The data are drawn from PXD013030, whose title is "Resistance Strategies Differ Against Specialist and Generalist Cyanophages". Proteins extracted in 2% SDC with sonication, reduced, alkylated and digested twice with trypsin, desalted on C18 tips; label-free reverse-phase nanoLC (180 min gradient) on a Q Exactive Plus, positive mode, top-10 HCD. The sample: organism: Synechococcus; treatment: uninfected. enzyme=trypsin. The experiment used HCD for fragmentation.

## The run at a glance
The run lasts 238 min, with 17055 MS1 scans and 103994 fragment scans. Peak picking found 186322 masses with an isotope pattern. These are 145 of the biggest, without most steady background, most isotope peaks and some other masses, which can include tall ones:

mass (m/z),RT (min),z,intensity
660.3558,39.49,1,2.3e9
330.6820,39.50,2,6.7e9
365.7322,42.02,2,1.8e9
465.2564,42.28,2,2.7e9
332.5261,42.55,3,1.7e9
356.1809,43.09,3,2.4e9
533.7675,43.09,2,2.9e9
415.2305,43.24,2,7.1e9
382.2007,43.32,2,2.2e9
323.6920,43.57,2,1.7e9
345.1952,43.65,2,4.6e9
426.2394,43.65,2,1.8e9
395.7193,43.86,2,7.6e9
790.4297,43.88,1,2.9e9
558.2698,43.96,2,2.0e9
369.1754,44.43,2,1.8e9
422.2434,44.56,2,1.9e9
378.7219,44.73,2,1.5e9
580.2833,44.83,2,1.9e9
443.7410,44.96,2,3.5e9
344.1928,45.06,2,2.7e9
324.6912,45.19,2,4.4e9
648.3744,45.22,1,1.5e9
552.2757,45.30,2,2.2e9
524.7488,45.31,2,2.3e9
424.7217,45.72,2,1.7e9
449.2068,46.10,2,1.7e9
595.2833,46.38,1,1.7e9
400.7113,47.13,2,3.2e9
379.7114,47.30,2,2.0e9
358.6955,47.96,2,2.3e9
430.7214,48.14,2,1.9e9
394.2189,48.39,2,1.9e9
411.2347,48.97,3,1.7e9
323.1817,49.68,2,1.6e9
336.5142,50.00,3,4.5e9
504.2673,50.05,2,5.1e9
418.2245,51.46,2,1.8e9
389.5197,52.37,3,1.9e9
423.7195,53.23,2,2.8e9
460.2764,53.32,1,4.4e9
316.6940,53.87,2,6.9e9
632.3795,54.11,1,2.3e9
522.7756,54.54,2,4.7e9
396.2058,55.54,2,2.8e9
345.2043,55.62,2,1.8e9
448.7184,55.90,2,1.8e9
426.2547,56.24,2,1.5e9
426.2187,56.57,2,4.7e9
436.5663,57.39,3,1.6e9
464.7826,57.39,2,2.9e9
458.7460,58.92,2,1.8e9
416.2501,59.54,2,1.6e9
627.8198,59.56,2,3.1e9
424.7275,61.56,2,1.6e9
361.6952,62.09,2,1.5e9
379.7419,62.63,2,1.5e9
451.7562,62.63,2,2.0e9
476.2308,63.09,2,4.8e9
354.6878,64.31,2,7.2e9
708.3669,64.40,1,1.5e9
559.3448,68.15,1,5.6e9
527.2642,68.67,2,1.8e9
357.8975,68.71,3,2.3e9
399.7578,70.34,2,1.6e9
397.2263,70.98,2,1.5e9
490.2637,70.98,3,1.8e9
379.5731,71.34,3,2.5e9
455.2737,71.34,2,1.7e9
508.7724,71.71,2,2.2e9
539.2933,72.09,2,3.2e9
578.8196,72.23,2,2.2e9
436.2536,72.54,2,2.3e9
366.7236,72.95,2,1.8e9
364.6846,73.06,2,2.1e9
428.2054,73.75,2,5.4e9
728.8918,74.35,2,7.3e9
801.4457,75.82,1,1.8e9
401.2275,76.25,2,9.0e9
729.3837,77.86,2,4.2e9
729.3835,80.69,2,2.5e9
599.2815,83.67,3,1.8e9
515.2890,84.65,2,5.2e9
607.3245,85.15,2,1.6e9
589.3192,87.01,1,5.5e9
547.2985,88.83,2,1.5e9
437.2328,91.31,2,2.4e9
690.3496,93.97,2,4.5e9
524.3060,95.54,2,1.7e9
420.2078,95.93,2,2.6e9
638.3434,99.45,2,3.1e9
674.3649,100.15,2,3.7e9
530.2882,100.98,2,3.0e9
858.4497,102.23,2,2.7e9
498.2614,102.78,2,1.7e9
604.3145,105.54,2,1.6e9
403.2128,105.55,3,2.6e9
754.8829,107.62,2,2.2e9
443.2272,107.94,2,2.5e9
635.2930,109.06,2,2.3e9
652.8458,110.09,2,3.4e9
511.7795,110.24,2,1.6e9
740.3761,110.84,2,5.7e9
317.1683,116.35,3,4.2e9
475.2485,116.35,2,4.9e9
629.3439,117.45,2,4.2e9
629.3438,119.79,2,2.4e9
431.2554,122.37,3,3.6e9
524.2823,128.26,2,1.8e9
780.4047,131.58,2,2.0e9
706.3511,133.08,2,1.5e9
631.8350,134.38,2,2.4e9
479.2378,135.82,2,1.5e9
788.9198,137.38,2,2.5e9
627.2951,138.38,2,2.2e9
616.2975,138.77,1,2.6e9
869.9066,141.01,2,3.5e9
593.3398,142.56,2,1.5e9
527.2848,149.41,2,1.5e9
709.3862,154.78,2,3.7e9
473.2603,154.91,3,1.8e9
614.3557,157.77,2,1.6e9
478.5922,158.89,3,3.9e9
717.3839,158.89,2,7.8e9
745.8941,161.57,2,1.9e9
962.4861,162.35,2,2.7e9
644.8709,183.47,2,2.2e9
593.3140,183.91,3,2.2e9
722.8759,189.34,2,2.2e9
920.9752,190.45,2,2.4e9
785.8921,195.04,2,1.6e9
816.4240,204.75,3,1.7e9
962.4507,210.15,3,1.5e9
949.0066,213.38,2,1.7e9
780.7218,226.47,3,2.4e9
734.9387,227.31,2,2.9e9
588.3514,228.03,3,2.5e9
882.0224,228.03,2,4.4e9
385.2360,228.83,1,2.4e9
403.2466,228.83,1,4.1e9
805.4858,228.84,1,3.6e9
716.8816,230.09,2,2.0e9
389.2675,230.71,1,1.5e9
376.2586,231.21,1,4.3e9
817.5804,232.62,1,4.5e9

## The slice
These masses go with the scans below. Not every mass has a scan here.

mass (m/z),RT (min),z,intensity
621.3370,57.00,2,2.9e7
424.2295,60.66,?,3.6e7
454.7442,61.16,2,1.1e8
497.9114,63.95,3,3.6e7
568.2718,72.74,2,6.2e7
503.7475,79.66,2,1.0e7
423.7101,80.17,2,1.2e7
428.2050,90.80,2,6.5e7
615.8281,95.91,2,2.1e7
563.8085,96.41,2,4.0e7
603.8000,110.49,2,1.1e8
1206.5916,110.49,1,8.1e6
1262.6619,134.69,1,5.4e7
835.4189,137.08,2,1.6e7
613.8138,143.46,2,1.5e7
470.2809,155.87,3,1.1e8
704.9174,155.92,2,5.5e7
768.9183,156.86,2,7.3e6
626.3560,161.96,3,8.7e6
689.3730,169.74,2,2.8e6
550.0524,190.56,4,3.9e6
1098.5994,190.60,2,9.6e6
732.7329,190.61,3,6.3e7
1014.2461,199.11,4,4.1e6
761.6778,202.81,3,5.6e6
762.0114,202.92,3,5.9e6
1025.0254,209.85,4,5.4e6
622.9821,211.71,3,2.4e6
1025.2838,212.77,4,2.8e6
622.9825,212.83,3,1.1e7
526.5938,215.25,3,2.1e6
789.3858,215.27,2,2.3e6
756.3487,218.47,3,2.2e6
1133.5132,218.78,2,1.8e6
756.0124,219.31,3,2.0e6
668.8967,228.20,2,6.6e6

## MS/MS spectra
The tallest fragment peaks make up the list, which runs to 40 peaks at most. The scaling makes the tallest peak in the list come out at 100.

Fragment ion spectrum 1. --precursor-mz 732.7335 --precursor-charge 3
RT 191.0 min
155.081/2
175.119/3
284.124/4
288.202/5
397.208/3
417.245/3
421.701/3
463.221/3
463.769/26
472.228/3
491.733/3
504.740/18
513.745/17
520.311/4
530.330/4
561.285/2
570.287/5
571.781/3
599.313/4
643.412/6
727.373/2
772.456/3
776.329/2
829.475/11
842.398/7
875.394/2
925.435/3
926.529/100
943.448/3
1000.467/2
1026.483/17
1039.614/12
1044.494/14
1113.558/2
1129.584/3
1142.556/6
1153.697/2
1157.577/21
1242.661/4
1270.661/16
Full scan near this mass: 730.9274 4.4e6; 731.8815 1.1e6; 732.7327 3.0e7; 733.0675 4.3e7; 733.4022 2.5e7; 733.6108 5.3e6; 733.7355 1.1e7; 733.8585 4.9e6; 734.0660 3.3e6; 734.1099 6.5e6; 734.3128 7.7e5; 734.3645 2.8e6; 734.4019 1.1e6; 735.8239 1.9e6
Labelled peaks:
155.081	int. PG
175.119	y1
284.124	int. PGE
288.202	y2
397.208	int. LPGE
417.245	y3
421.701	b8++
463.221	b9-H2O++
463.769	y8++
472.228	b9++
513.745	b10-H2O++
520.311	y9++
530.330	y4
570.287	b11-H2O++
599.313	b5
643.412	y5
727.373	b7
772.456	y6
829.475	y7
842.398	b8
925.435	b9-H2O
926.529	y8
943.448	b9
1026.483	b10-H2O
1039.614	y9
1044.494	b10
1129.584	a11
1157.577	b11
1242.661	a12
1270.661	b12
Interpretation: VRVEDAGDTTLLPGELIELR
Confidence: 99%

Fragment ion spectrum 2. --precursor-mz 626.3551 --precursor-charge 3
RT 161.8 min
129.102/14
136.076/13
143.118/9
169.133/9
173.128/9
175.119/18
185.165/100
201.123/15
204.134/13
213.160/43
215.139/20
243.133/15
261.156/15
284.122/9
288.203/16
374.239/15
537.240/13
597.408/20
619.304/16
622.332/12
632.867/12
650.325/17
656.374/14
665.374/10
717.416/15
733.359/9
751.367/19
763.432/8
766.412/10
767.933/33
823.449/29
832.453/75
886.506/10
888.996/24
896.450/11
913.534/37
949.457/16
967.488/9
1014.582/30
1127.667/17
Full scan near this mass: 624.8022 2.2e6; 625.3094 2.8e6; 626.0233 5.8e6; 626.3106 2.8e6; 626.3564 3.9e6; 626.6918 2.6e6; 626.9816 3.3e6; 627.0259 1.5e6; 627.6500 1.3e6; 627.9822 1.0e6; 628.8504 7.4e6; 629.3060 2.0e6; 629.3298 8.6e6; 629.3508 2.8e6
Labelled peaks:
129.102	y1-H2O
173.128	int. VT-CO
185.165	a2
201.123	int. VT
204.134	y2
213.160	b2
215.139	int. LT
243.133	int. LE
261.156	y3
374.239	y4
632.867	y12++
717.416	y7
767.933	y16++
823.449	y17-H2O++
832.453	y17++
888.996	y18++
913.534	y9
1014.582	y10
1127.667	y11
Interpretation: VLEGAAAHLTPVTLELGGK selected as M+1
Confidence: 99%

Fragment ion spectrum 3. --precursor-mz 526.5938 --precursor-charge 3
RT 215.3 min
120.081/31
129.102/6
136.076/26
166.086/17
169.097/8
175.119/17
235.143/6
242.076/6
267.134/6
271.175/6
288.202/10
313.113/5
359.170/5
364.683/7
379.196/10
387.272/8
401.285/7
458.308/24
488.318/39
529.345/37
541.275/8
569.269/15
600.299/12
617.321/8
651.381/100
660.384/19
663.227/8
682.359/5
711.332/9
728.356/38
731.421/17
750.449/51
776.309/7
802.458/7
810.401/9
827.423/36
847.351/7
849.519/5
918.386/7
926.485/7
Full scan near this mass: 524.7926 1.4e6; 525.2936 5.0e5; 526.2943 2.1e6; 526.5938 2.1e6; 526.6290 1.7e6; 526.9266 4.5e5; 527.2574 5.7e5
Labelled peaks:
175.119	y1
271.175	y2-NH3
288.202	y2
387.272	y3
458.308	y4
529.345	y5
660.384	y6
663.227	b6
731.421	y7
776.309	b7
802.458	y8
847.351	b8
918.386	b9
Interpretation: GM(ox)EAEELAAMAAVLR
Confidence: 99%
Looks chimeric with: KNELDQVVYSLLR [z=3] - y3 401.285, y4 488.318, b5 600.299, y5 651.381, b6 728.356, y6 750.449, b7 827.423, y7 849.519

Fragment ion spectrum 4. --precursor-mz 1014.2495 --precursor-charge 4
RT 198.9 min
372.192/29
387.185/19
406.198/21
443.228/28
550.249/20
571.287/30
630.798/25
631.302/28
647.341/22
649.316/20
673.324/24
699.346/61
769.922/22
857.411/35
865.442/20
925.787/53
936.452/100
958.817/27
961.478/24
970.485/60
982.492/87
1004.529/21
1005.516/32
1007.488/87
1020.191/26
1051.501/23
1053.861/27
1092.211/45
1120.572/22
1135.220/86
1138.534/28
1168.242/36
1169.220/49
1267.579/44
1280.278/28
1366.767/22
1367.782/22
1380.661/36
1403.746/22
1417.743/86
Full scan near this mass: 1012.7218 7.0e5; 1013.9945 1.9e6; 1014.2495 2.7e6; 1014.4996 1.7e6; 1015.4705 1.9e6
Labelled peaks:
387.185	b4
550.249	b5
630.798	y12++
631.302	b6-H2O
649.316	b6
857.411	y16++
1007.488	b18++
1380.661	y25-NH3++
Interpretation: LTGDYVEDTIAVAH(ox)NLREVIDLPQDAANRGEAESEAR
Confidence: 30%
Runners-up: something unlisted (prob. 70%)

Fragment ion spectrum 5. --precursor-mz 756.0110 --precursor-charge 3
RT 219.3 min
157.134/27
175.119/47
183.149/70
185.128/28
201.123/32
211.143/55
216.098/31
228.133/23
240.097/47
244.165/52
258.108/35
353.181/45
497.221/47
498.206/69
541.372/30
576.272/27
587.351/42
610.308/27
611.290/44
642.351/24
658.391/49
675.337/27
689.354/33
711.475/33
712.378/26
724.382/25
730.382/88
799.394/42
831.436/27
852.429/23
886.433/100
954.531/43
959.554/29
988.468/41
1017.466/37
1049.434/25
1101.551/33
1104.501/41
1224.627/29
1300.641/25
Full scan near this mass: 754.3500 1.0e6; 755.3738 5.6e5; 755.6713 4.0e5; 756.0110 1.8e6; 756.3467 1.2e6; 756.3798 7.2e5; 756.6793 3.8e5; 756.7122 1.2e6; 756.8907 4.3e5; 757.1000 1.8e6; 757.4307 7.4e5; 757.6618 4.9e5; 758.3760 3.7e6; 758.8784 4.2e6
Labelled peaks:
240.097	b3-H2O
244.165	y2
258.108	b3
712.378	y6
799.394	y7
886.433	y8
1017.466	y9
1049.434	b10
1104.501	y10
Interpretation: AADGDVDLYELSMSSSFSFPK
Confidence: 90%

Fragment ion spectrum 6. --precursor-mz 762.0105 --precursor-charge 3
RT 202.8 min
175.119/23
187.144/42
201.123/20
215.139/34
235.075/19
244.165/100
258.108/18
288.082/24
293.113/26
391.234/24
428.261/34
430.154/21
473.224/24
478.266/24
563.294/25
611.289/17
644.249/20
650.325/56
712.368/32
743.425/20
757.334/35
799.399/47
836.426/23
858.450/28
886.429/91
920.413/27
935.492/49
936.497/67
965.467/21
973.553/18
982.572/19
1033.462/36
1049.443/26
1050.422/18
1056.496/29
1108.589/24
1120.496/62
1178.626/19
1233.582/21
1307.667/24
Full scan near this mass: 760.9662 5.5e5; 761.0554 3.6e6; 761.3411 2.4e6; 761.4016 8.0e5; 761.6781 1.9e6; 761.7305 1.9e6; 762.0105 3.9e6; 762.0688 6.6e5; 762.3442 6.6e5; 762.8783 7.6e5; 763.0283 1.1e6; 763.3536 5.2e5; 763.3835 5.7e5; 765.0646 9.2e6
Labelled peaks:
201.123	int. LS
235.075	int. SM(ox)
244.165	y2
258.108	b3
288.082	int. DGD
293.113	int. YE
391.234	y3
430.154	b5
478.266	y4
644.249	b7
712.368	y6
757.334	b8
799.399	y7
886.429	y8
1033.462	y9
1049.443	b10
1056.496	y10-CH4SO
1120.496	y10
1233.582	y11
Interpretation: AADGDVDLYELSM(ox)SSSFSFPK selected as M+2
Confidence: 99%

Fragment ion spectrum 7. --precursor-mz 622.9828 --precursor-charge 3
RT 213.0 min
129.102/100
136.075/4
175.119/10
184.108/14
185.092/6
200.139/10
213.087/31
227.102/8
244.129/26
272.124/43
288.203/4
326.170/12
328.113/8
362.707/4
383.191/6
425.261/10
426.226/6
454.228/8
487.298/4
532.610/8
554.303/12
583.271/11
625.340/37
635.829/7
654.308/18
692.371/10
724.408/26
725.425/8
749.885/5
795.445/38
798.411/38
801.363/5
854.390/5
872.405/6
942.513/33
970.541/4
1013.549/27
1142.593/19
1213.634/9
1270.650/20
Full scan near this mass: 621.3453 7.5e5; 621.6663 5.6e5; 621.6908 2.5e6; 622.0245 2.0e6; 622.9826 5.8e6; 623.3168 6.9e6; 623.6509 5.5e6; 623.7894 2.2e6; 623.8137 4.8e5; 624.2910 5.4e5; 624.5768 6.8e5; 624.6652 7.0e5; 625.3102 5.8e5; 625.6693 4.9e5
Labelled peaks:
129.102	a1
175.119	y1
185.092	int. DP-CO
213.087	int. DP
244.129	a2
272.124	b2
288.203	y2
326.170	int. PDL
328.113	int. DPD
362.707	y6++
383.191	int. PDLG
425.261	y3
454.228	int. PDLGA
532.610	y15+++
554.303	y4
583.271	int. PDLGAE
625.340	y5
635.829	y12++
654.308	b6
692.371	y13++
724.408	y6
749.885	y14++
795.445	y7
798.411	y15++
854.390	b8
942.513	y8
1013.549	y9
1142.593	y10
1213.634	y11
1270.650	y12
Interpretation: (cam)-VDPDLGAEAFAVAEHLR
Confidence: 60%
Runners-up: VD(cam)PDLGAEAFAVAEHLR (prob. 10%); something unlisted (prob. 30%)
Too few site-determining ions to place the modification firmly.

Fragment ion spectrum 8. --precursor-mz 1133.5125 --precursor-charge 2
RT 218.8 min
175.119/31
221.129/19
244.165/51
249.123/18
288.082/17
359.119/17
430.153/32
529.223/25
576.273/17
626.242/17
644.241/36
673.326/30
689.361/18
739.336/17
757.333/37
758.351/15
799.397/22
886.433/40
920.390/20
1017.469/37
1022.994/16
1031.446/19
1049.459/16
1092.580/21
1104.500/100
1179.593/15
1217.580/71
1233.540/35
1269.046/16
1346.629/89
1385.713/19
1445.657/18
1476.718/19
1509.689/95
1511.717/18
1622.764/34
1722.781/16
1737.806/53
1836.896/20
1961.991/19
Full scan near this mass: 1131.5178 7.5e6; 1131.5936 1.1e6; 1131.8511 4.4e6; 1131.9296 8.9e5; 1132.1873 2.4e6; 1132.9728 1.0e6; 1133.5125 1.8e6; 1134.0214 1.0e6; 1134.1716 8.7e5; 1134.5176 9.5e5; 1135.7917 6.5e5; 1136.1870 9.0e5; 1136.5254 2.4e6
The same neutral mass as scan 5, at another charge. Recurring here: scan 5's y2, y7, y8, y9 and y10.
Labelled peaks:
244.165	y2
288.082	int. DGD
359.119	int. ADGD
430.153	b5
529.223	b6
626.242	b7-H2O
644.241	b7
739.336	b8-H2O
757.333	b8
799.397	y7
886.433	y8
920.390	b9
1017.469	y9
1031.446	b10-H2O
1049.459	b10
1104.500	y10
1217.580	y11
1346.629	y12
1509.689	y13
1622.764	y14
1737.806	y15
1836.896	y16
Interpretation: AADGDVDLYELSMSSSFSFPK
Confidence: 99%

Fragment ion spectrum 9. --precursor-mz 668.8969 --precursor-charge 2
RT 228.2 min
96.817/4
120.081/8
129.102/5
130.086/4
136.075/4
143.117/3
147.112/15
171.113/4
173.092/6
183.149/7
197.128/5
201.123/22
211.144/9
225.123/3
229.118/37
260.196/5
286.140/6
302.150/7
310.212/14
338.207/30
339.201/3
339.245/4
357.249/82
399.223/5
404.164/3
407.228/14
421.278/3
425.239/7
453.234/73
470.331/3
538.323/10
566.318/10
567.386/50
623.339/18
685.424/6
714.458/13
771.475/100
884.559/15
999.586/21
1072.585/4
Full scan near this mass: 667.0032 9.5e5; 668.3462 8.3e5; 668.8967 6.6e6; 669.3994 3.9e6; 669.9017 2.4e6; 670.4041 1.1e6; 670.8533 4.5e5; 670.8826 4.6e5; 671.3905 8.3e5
Labelled peaks:
120.081	F immonium
129.102	y1-H2O
130.086	y1-NH3
143.117	int. IG-CO
147.112	y1
171.113	int. IG
183.149	int. PL-CO
197.128	a2
201.123	int. ID-CO
211.144	int. PL
225.123	b2
229.118	int. ID
260.196	y2
286.140	int. DIG
302.150	int. GFP
310.212	a3
338.207	b3
357.249	y3
399.223	int. IDIG
421.278	int. PLPL
425.239	a4
453.234	b4
470.331	y4
538.323	a5
566.318	b5
567.386	y5
623.339	b6
714.458	y6
771.475	y7
884.559	y8
999.586	y9
Interpretation: (pyro)-QLIDIGFPLPLK
Confidence: 99%

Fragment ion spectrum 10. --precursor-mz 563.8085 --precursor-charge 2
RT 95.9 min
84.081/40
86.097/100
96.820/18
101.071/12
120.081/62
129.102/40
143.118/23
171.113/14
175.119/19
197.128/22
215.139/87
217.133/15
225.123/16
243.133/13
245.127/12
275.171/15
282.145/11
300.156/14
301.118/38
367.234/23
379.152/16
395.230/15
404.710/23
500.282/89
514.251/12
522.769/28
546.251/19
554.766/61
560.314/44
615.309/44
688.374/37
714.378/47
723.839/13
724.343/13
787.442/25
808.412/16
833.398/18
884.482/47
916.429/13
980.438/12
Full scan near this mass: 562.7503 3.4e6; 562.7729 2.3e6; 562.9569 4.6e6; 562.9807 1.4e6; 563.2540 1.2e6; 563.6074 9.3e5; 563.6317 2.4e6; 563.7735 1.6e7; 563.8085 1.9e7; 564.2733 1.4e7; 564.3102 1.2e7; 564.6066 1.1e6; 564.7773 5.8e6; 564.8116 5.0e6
Labelled peaks:
84.081	K-NH3 immonium
86.097	L/I immonium
101.071	Q immonium
129.102	y1-H2O
143.118	int. IG-CO
171.113	int. IG
215.139	a2
225.123	b2-H2O
243.133	b2
275.171	y3
282.145	b3-H2O
300.156	b3
395.230	b4-H2O
500.282	y5
615.309	y6
714.378	y7
884.482	y9
Interpretation: EIGLVDPQAGK
Confidence: 99%

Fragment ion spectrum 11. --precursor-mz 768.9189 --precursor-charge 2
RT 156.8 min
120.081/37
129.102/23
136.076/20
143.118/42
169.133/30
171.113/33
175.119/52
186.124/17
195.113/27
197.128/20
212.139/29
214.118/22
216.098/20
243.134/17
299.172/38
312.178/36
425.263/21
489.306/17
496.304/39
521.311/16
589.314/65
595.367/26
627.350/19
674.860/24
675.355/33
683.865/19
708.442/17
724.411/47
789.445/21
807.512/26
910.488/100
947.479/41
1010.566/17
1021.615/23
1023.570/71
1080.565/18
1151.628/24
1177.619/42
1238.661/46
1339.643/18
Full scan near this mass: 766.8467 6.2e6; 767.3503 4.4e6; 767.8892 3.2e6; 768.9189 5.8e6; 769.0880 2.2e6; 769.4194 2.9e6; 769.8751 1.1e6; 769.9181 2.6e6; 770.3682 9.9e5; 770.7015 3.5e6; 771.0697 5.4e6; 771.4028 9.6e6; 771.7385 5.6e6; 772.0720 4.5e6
Labelled peaks:
143.118	a2
171.113	b2
175.119	y1
216.098	int. QS
299.172	b3
312.178	y2
425.263	y3
496.304	y4
595.367	y5
627.350	b6
674.860	y11-H2O++
675.355	y11-NH3++
683.865	y11++
724.411	y6
910.488	y7
1023.570	y8
1151.628	y9
1238.661	y10
Interpretation: AVQSQLWEVAIHR
Confidence: 99%

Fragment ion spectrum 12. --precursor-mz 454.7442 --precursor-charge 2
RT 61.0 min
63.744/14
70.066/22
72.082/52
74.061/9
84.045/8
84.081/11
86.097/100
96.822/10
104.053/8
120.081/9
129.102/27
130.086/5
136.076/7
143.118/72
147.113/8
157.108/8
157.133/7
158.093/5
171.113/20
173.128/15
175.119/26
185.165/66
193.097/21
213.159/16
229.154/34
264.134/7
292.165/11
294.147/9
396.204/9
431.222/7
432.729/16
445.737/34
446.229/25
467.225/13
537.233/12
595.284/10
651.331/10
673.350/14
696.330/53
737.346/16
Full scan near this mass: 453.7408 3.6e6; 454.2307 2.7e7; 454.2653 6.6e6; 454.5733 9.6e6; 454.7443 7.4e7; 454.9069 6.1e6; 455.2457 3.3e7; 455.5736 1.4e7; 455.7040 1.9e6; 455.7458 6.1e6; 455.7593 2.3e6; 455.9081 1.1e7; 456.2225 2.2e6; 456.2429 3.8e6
Labelled peaks:
72.082	V immonium
74.061	T immonium
84.045	E-H2O immonium
86.097	L/I immonium
136.076	Y immonium
157.108	y1-H2O
158.093	y1-NH3
175.119	y1
185.165	a2
213.159	b2
396.204	y6-H2O++
445.737	p-H2O++
446.229	p-NH3++
467.225	y3
595.284	y4
696.330	y5
Interpretation: VLTQYER
Confidence: 98%

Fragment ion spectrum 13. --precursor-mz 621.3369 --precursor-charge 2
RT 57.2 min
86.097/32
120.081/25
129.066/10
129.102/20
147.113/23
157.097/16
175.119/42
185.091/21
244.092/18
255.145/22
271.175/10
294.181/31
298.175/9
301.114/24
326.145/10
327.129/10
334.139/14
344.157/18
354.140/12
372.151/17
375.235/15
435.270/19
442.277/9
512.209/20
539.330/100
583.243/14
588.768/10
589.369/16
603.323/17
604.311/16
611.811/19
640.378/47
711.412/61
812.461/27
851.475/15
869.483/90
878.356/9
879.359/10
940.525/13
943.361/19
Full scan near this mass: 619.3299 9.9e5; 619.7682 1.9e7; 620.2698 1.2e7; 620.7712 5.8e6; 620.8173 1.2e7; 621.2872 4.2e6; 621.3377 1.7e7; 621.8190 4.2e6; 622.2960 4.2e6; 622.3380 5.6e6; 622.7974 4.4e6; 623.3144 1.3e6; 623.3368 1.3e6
Labelled peaks: -
Interpretation: none found

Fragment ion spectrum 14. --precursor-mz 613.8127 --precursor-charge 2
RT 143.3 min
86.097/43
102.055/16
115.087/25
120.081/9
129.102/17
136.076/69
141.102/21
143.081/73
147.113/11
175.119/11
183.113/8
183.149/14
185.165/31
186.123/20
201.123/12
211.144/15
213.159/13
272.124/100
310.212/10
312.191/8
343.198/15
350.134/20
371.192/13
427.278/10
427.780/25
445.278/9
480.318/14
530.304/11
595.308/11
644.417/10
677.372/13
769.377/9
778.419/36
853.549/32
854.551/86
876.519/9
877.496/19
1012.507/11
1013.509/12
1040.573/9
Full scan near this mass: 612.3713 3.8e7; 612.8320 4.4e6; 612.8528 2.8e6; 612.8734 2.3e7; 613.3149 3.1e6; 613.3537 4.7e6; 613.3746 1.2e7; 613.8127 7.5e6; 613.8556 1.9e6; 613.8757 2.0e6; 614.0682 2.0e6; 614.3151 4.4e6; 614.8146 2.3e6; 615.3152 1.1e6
Labelled peaks:
86.097	L/I immonium
120.081	F immonium
136.076	Y immonium
175.119	y1
350.134	b3
530.304	y5
677.372	y6
778.419	y7
877.496	y8
Interpretation: DAYVTFGLGQR
Confidence: 99%

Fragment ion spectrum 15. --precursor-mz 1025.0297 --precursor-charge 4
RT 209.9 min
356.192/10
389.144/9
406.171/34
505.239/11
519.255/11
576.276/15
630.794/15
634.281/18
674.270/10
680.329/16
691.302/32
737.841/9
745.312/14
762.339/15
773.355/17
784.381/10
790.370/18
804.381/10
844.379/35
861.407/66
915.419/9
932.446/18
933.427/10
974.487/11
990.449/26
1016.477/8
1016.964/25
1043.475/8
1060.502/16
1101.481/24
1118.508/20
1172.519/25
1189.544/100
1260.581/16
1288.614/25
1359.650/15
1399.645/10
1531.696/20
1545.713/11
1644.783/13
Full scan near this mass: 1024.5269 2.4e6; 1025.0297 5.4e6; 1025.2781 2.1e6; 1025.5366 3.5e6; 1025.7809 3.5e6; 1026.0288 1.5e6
Labelled peaks:
804.381	y7
974.487	y9
1118.508	b10-NH3
Interpretation: TQVSVVYENDKPVAIDTILISTQHTAEVAGISDEQGIR
Confidence: 50%
Runners-up: TQVSVVYENDKPVAIDTILISTQHTAEVAIGSDEQGIR (prob. 10%); something unlisted (prob. 40%)
These differ by one swap of neighbours.

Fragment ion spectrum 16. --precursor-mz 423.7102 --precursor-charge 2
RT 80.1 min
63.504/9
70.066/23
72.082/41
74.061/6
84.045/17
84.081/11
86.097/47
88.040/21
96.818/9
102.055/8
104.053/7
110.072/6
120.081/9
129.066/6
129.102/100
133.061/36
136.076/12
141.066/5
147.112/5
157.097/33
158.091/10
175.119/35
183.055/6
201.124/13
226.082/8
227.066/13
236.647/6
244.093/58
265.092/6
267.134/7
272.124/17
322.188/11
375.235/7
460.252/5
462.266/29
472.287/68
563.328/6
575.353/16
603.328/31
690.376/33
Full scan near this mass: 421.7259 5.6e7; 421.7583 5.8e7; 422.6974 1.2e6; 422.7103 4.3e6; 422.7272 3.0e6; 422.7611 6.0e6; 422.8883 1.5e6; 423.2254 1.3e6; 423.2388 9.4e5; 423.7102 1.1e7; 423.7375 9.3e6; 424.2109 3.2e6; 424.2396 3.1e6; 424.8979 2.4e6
Labelled peaks:
70.066	P immonium
84.045	Q-NH3 immonium
86.097	L/I immonium
88.040	a1
104.053	M immonium
158.091	y1-NH3
175.119	y1
201.124	int. SL
226.082	b2-H2O
227.066	b2-NH3
236.647	y4++
244.093	b2
375.235	y3
472.287	y4
603.328	y5
Interpretation: DQMPSLR
Confidence: 95%

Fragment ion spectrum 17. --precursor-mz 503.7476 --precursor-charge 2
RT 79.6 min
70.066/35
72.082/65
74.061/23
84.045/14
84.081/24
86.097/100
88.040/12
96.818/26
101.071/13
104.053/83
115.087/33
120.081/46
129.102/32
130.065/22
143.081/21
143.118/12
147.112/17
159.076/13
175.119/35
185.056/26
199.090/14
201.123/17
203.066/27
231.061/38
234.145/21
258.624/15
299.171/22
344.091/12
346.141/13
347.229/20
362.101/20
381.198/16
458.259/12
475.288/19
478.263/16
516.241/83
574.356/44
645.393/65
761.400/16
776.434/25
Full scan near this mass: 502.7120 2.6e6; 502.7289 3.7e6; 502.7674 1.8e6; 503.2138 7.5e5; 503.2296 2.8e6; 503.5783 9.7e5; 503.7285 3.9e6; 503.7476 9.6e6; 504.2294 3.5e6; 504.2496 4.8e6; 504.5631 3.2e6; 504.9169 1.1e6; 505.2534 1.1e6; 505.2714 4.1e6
Labelled peaks:
72.082	V immonium
84.045	Q-NH3 immonium
84.081	K-NH3 immonium
86.097	L/I immonium
88.040	a1
101.071	Q immonium
104.053	M immonium
129.102	y1-H2O
147.112	y1
201.123	int. IS
203.066	a2
231.061	b2
234.145	y2
299.171	int. AVQ
344.091	b3-H2O
347.229	y3
362.101	b3
458.259	y4-NH3
475.288	y4
574.356	y5
645.393	y6
776.434	y7
Interpretation: DDMAVQISK
Confidence: 99%

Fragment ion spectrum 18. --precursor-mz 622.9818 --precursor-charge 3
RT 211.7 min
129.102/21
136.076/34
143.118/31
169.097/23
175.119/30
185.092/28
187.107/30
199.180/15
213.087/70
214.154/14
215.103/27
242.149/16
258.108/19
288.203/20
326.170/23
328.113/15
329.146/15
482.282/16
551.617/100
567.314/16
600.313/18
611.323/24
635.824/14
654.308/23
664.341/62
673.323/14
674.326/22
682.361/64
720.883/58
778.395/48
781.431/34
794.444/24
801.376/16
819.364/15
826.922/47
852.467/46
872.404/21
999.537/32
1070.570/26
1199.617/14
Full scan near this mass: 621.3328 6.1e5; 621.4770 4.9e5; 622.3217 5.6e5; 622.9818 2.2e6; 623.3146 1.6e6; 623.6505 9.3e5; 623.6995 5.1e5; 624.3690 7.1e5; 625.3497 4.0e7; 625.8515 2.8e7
Labelled peaks:
175.119	y1
185.092	int. DP-CO
187.107	a2
213.087	int. DP
215.103	b2
242.149	int. LGA
258.108	int. GAE
288.203	y2
326.170	int. PDL
328.113	int. DPD
329.146	int. GAEA
482.282	y3
551.617	y15+++
600.313	y10++
611.323	y4
635.824	y11++
664.341	y12++
682.361	y5
720.883	y13++
778.395	y14++
781.431	y6
826.922	y15++
852.467	y7
999.537	y8
1070.570	y9
1199.617	y10
Interpretation: VDPDLGAEAFAVAEH(cam)LR
Confidence: 90%

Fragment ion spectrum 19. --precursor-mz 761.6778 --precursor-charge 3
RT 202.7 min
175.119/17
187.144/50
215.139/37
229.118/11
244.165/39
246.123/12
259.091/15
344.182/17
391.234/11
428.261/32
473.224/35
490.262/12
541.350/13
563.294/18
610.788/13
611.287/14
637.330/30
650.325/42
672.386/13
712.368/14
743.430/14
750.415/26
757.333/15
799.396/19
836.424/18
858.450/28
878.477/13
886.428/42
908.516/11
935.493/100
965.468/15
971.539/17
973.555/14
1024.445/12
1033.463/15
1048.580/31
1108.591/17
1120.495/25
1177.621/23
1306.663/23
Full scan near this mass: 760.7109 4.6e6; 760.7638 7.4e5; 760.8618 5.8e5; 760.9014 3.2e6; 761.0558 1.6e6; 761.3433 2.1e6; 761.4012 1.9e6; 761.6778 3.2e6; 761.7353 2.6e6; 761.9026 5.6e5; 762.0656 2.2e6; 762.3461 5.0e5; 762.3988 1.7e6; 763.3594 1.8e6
Labelled peaks:
244.165	y2
391.234	y3
712.368	y6
757.333	b8
799.396	y7
886.428	y8
1033.463	y9
1120.495	y10
Interpretation: AADGDVDLYELSM(ox)SSSFSFPK selected as M+1
Confidence: 90%

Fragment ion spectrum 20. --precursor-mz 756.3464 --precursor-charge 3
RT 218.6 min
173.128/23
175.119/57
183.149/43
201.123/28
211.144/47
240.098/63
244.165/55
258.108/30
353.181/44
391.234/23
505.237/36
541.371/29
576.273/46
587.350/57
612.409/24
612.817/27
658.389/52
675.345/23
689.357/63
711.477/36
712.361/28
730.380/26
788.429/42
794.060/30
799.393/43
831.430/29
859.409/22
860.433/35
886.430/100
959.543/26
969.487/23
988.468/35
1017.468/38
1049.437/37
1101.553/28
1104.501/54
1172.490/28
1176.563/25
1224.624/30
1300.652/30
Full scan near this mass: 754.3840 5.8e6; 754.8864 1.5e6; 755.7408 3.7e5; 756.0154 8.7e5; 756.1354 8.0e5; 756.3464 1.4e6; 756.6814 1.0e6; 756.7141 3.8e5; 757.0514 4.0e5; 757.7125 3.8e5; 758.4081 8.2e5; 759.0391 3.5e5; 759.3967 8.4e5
Labelled peaks:
240.098	b3-H2O
244.165	y2
258.108	b3
391.234	y3
712.361	y6
799.393	y7
886.430	y8
1017.468	y9
1049.437	b10
1104.501	y10
Interpretation: AADGDVDLYELSMSSSFSFPK selected as M+1
Confidence: 90%

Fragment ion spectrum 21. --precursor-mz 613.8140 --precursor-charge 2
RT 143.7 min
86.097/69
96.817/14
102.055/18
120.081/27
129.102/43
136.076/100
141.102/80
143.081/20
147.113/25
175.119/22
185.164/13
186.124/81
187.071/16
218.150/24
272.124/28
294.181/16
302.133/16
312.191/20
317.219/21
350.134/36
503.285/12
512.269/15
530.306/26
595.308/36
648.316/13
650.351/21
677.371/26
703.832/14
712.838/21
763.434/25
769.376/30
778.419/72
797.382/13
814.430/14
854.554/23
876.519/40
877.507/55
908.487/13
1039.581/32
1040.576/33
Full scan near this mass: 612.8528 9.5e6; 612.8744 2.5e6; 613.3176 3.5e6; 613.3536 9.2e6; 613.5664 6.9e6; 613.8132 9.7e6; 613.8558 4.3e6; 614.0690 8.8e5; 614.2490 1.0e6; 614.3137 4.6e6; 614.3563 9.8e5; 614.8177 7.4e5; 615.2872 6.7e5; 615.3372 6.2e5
Same precursor as scan 14 and at about the same time. Recurring here: that scan's b3, y1, y5, y6 and y7.
Labelled peaks:
86.097	L/I immonium
120.081	F immonium
136.076	Y immonium
175.119	y1
187.071	b2
350.134	b3
512.269	y9-NH3++
530.306	y5
677.371	y6
778.419	y7
Interpretation: DAYVTFGLGQR
Confidence: 99%

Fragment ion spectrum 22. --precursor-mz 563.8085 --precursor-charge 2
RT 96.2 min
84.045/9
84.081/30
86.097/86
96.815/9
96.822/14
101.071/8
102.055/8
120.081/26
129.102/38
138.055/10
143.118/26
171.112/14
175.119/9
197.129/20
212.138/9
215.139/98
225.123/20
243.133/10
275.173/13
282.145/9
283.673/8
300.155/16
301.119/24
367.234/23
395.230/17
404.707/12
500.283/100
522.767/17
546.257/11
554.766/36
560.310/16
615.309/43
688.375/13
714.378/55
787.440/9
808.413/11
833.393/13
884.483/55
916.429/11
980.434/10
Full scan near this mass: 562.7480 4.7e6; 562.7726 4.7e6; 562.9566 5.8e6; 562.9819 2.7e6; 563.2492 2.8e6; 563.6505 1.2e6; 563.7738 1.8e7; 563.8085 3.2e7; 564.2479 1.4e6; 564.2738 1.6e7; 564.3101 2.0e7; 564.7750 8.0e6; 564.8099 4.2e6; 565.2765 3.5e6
Same precursor as scan 10 and at about the same time. The peaks in common include that scan's b2, b3, y3, y5, y6, y7 and y9.
Labelled peaks:
84.045	E-H2O immonium
84.081	K-NH3 immonium
86.097	L/I immonium
101.071	Q immonium
102.055	a1
129.102	y1-H2O
143.118	int. IG-CO
171.112	int. IG
215.139	a2
225.123	b2-H2O
243.133	b2
275.173	y3
282.145	b3-H2O
300.155	b3
395.230	b4-H2O
500.283	y5
615.309	y6
714.378	y7
884.483	y9
Interpretation: EIGLVDPQAGK
Confidence: 99%

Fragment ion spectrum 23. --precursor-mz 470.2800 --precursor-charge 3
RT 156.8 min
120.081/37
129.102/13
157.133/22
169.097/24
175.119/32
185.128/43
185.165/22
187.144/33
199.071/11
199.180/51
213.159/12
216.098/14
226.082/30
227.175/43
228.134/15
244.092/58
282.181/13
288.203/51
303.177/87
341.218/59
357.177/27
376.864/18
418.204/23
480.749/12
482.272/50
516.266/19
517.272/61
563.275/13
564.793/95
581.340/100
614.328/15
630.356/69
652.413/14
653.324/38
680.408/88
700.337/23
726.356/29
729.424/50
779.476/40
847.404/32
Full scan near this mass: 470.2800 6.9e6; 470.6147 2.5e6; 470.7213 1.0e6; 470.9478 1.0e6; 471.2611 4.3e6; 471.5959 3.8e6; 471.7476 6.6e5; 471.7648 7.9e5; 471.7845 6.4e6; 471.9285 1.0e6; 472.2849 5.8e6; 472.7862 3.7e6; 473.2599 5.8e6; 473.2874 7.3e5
Labelled peaks:
175.119	y1
185.165	int. VL-CO
213.159	int. VL
216.098	int. DQ-CO
244.092	int. DQ
303.177	y2
418.204	y3
482.272	b4
517.272	y4
581.340	b5
630.356	y5
652.413	a6
680.408	b6
729.424	y6
779.476	b7
Interpretation: RLPDVVVLVDQR
Confidence: 99%

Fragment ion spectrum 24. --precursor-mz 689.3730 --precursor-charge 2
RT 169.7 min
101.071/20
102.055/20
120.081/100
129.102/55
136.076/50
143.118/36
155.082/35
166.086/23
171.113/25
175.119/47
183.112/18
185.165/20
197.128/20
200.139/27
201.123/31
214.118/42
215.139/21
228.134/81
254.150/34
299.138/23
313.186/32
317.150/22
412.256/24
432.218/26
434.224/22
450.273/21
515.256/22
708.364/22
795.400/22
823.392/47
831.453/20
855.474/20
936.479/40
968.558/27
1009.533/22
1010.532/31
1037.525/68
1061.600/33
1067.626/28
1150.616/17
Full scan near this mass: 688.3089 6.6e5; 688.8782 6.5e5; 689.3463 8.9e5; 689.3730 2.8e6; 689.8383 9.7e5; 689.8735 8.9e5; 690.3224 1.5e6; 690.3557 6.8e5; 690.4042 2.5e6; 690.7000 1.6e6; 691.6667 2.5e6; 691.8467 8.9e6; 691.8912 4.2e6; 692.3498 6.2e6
Labelled peaks:
101.071	a2
102.055	E immonium
136.076	Y immonium
175.119	y1
200.139	a3
228.134	b3
432.218	y4
708.364	y6
823.392	y7
936.479	y8
1037.525	y9
1150.616	y10
Interpretation: AGVITLS(fo)YLGAER
Confidence: 90%

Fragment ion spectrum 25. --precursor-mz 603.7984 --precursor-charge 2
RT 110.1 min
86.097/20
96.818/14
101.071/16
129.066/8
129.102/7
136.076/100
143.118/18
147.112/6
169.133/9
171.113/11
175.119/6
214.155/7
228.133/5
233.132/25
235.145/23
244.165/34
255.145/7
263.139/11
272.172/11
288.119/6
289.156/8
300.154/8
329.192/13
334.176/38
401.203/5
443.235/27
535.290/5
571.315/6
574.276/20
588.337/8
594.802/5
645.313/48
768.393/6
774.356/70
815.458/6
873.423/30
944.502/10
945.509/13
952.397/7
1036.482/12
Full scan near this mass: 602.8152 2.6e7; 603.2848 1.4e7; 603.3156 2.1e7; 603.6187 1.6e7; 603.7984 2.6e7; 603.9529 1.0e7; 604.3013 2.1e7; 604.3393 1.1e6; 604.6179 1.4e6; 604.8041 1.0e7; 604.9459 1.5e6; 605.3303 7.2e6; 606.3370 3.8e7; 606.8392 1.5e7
Labelled peaks:
86.097	L/I immonium
136.076	Y immonium
143.118	a2
171.113	b2
175.119	y1
235.145	int. YV-CO
255.145	y2-NH3
263.139	int. YV
272.172	y2
300.154	int. VEA
334.176	b3
443.235	y4
574.276	y5
645.313	y6
774.356	y7
873.423	y8
1036.482	y9
Interpretation: GLYVEAMGNPR
Confidence: 99%

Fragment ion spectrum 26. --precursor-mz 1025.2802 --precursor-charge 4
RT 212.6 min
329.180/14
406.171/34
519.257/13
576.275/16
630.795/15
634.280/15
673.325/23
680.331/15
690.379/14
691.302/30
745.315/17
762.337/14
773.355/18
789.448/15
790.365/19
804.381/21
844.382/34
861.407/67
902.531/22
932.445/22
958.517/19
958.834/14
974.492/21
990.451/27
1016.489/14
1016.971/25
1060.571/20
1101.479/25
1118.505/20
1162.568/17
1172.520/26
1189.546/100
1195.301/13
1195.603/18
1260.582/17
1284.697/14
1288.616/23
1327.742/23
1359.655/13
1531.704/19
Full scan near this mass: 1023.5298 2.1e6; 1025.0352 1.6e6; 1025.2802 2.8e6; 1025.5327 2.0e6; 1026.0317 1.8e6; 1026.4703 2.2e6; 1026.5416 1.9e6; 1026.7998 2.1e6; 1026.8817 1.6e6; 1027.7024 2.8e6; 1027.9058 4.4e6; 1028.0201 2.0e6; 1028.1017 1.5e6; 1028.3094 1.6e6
Labelled peaks:
329.180	b3
804.381	y7
974.492	y9
1118.505	b10-NH3
Interpretation: TQVSVVYENDKPVAIDTILISTQHTAEVAGISDEQGIR selected as M+1
Confidence: 40%
Runners-up: something unlisted (prob. 60%)

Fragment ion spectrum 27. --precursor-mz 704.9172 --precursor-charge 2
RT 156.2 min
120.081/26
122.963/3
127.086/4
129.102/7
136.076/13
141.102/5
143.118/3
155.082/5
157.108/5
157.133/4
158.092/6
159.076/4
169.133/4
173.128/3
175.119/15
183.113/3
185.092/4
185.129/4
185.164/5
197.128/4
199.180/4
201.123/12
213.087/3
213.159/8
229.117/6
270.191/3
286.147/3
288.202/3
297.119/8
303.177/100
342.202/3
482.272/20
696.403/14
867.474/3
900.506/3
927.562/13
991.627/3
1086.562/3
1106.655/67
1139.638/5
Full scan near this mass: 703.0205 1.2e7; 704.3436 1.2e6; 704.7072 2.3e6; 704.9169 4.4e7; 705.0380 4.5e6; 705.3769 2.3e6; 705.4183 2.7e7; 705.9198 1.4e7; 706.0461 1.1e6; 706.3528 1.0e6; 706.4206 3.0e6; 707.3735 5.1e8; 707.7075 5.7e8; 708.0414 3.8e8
The same neutral mass as scan 23, in a different charge state. Recurring here: scan 23's b4, y1 and y2.
Labelled peaks:
157.108	y1-H2O
158.092	y1-NH3
175.119	y1
185.092	int. PD-CO
185.164	int. VL-CO
213.087	int. PD
213.159	int. VL
270.191	b2
286.147	y2-NH3
303.177	y2
482.272	b4
696.403	p-NH3++
927.562	y8
991.627	b9
1106.655	b10
1139.638	y10
Interpretation: RLPDVVVLVDQR
Confidence: 90%

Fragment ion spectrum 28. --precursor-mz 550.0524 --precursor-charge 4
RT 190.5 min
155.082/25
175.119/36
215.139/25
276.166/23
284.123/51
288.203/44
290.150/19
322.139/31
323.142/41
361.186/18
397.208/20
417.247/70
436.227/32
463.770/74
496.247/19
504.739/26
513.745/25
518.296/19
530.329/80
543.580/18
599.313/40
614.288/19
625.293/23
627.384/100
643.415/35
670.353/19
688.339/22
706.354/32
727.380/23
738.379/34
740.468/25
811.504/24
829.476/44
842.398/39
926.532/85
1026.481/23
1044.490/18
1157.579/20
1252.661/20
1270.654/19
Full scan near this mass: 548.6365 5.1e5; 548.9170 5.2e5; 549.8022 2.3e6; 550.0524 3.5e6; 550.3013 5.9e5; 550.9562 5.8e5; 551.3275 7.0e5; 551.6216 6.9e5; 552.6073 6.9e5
Labelled peaks:
155.082	int. PG
175.119	y1
215.139	int. TL
284.123	int. PGE
288.203	y2
397.208	int. LPGE
417.247	y3
463.770	y8++
513.745	b10-H2O++
530.329	y4
599.313	b5
627.384	y11++
643.415	y5
670.353	b6
727.380	b7
829.476	y7
842.398	b8
926.532	y8
1026.481	b10-H2O
1044.490	b10
1157.579	b11
1252.661	b12-H2O
1270.654	b12
Interpretation: VRVEDAGDTTLLPGELIELR selected as M+1
Confidence: 99%

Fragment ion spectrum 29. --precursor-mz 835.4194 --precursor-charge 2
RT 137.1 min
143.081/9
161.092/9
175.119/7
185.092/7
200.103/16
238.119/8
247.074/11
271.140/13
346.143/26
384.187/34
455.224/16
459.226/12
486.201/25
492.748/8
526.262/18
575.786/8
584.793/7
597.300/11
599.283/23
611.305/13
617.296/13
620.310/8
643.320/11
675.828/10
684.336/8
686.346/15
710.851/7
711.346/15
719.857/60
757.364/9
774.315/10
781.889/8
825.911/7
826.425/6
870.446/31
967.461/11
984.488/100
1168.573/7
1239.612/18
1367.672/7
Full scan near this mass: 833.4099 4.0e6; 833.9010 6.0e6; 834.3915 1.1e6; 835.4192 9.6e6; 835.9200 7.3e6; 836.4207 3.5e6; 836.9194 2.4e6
Labelled peaks:
143.081	y2-H2O
161.092	y2
185.092	int. PS
200.103	int. AQ
271.140	int. AQA
384.187	int. PSAQ
455.224	int. PSAQA
492.748	b9++
526.262	int. PSAQAA
575.786	b11-H2O++
584.793	b11++
611.305	b12-H2O++
620.310	b12++
643.320	b6
675.828	b13-NH3++
684.336	b13++
686.346	y8
710.851	b14-H2O++
711.346	b14-NH3++
719.857	b14++
757.364	b7
781.889	b16-H2O++
870.446	b8
967.461	b9-NH3
984.488	b9
1168.573	b11
1239.612	b12
1367.672	b13
Interpretation: HGFSTLNLNPSAQAAAA
Confidence: 99%

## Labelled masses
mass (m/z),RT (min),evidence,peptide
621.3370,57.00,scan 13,unassigned
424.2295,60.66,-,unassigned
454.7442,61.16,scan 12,VLTQYER
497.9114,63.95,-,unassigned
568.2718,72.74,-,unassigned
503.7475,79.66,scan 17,DDMAVQISK
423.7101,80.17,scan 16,DQMPSLR
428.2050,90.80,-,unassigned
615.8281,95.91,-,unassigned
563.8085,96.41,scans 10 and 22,EIGLVDPQAGK
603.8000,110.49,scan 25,GLYVEAMGNPR
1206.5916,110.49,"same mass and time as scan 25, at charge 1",GLYVEAMGNPR
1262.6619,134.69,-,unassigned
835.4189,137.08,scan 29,HGFSTLNLNPSAQAAAA
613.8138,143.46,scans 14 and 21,DAYVTFGLGQR
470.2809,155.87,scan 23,RLPDVVVLVDQR
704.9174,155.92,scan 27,RLPDVVVLVDQR
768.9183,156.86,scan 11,AVQSQLWEVAIHR
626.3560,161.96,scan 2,VLEGAAAHLTPVTLELGGK selected as M+1
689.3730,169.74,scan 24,AGVITLS(fo)YLGAER
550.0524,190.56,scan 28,VRVEDAGDTTLLPGELIELR selected as M+1
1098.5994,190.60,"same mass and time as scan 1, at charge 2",VRVEDAGDTTLLPGELIELR
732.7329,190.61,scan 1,VRVEDAGDTTLLPGELIELR
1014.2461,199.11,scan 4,LTGDYVEDTIAVAH(ox)NLREVIDLPQDAANRGEAESEAR (only a guess)
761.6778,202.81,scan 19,AADGDVDLYELSM(ox)SSSFSFPK selected as M+1
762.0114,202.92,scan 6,AADGDVDLYELSM(ox)SSSFSFPK selected as M+2
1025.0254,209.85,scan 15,TQVSVVYENDKPVAIDTILISTQHTAEVAGISDEQGIR (uncertain)
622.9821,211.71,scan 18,VDPDLGAEAFAVAEH(cam)LR
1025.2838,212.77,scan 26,TQVSVVYENDKPVAIDTILISTQHTAEVAGISDEQGIR selected as M+1 (only a guess)
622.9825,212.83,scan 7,(cam)-VDPDLGAEAFAVAEHLR (uncertain)
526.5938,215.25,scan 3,GM(ox)EAEELAAMAAVLR
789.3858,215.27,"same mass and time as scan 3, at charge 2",GM(ox)EAEELAAMAAVLR
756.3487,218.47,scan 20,AADGDVDLYELSMSSSFSFPK selected as M+1
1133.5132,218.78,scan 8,AADGDVDLYELSMSSSFSFPK
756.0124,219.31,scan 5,AADGDVDLYELSMSSSFSFPK
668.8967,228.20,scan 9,(pyro)-QLIDIGFPLPLK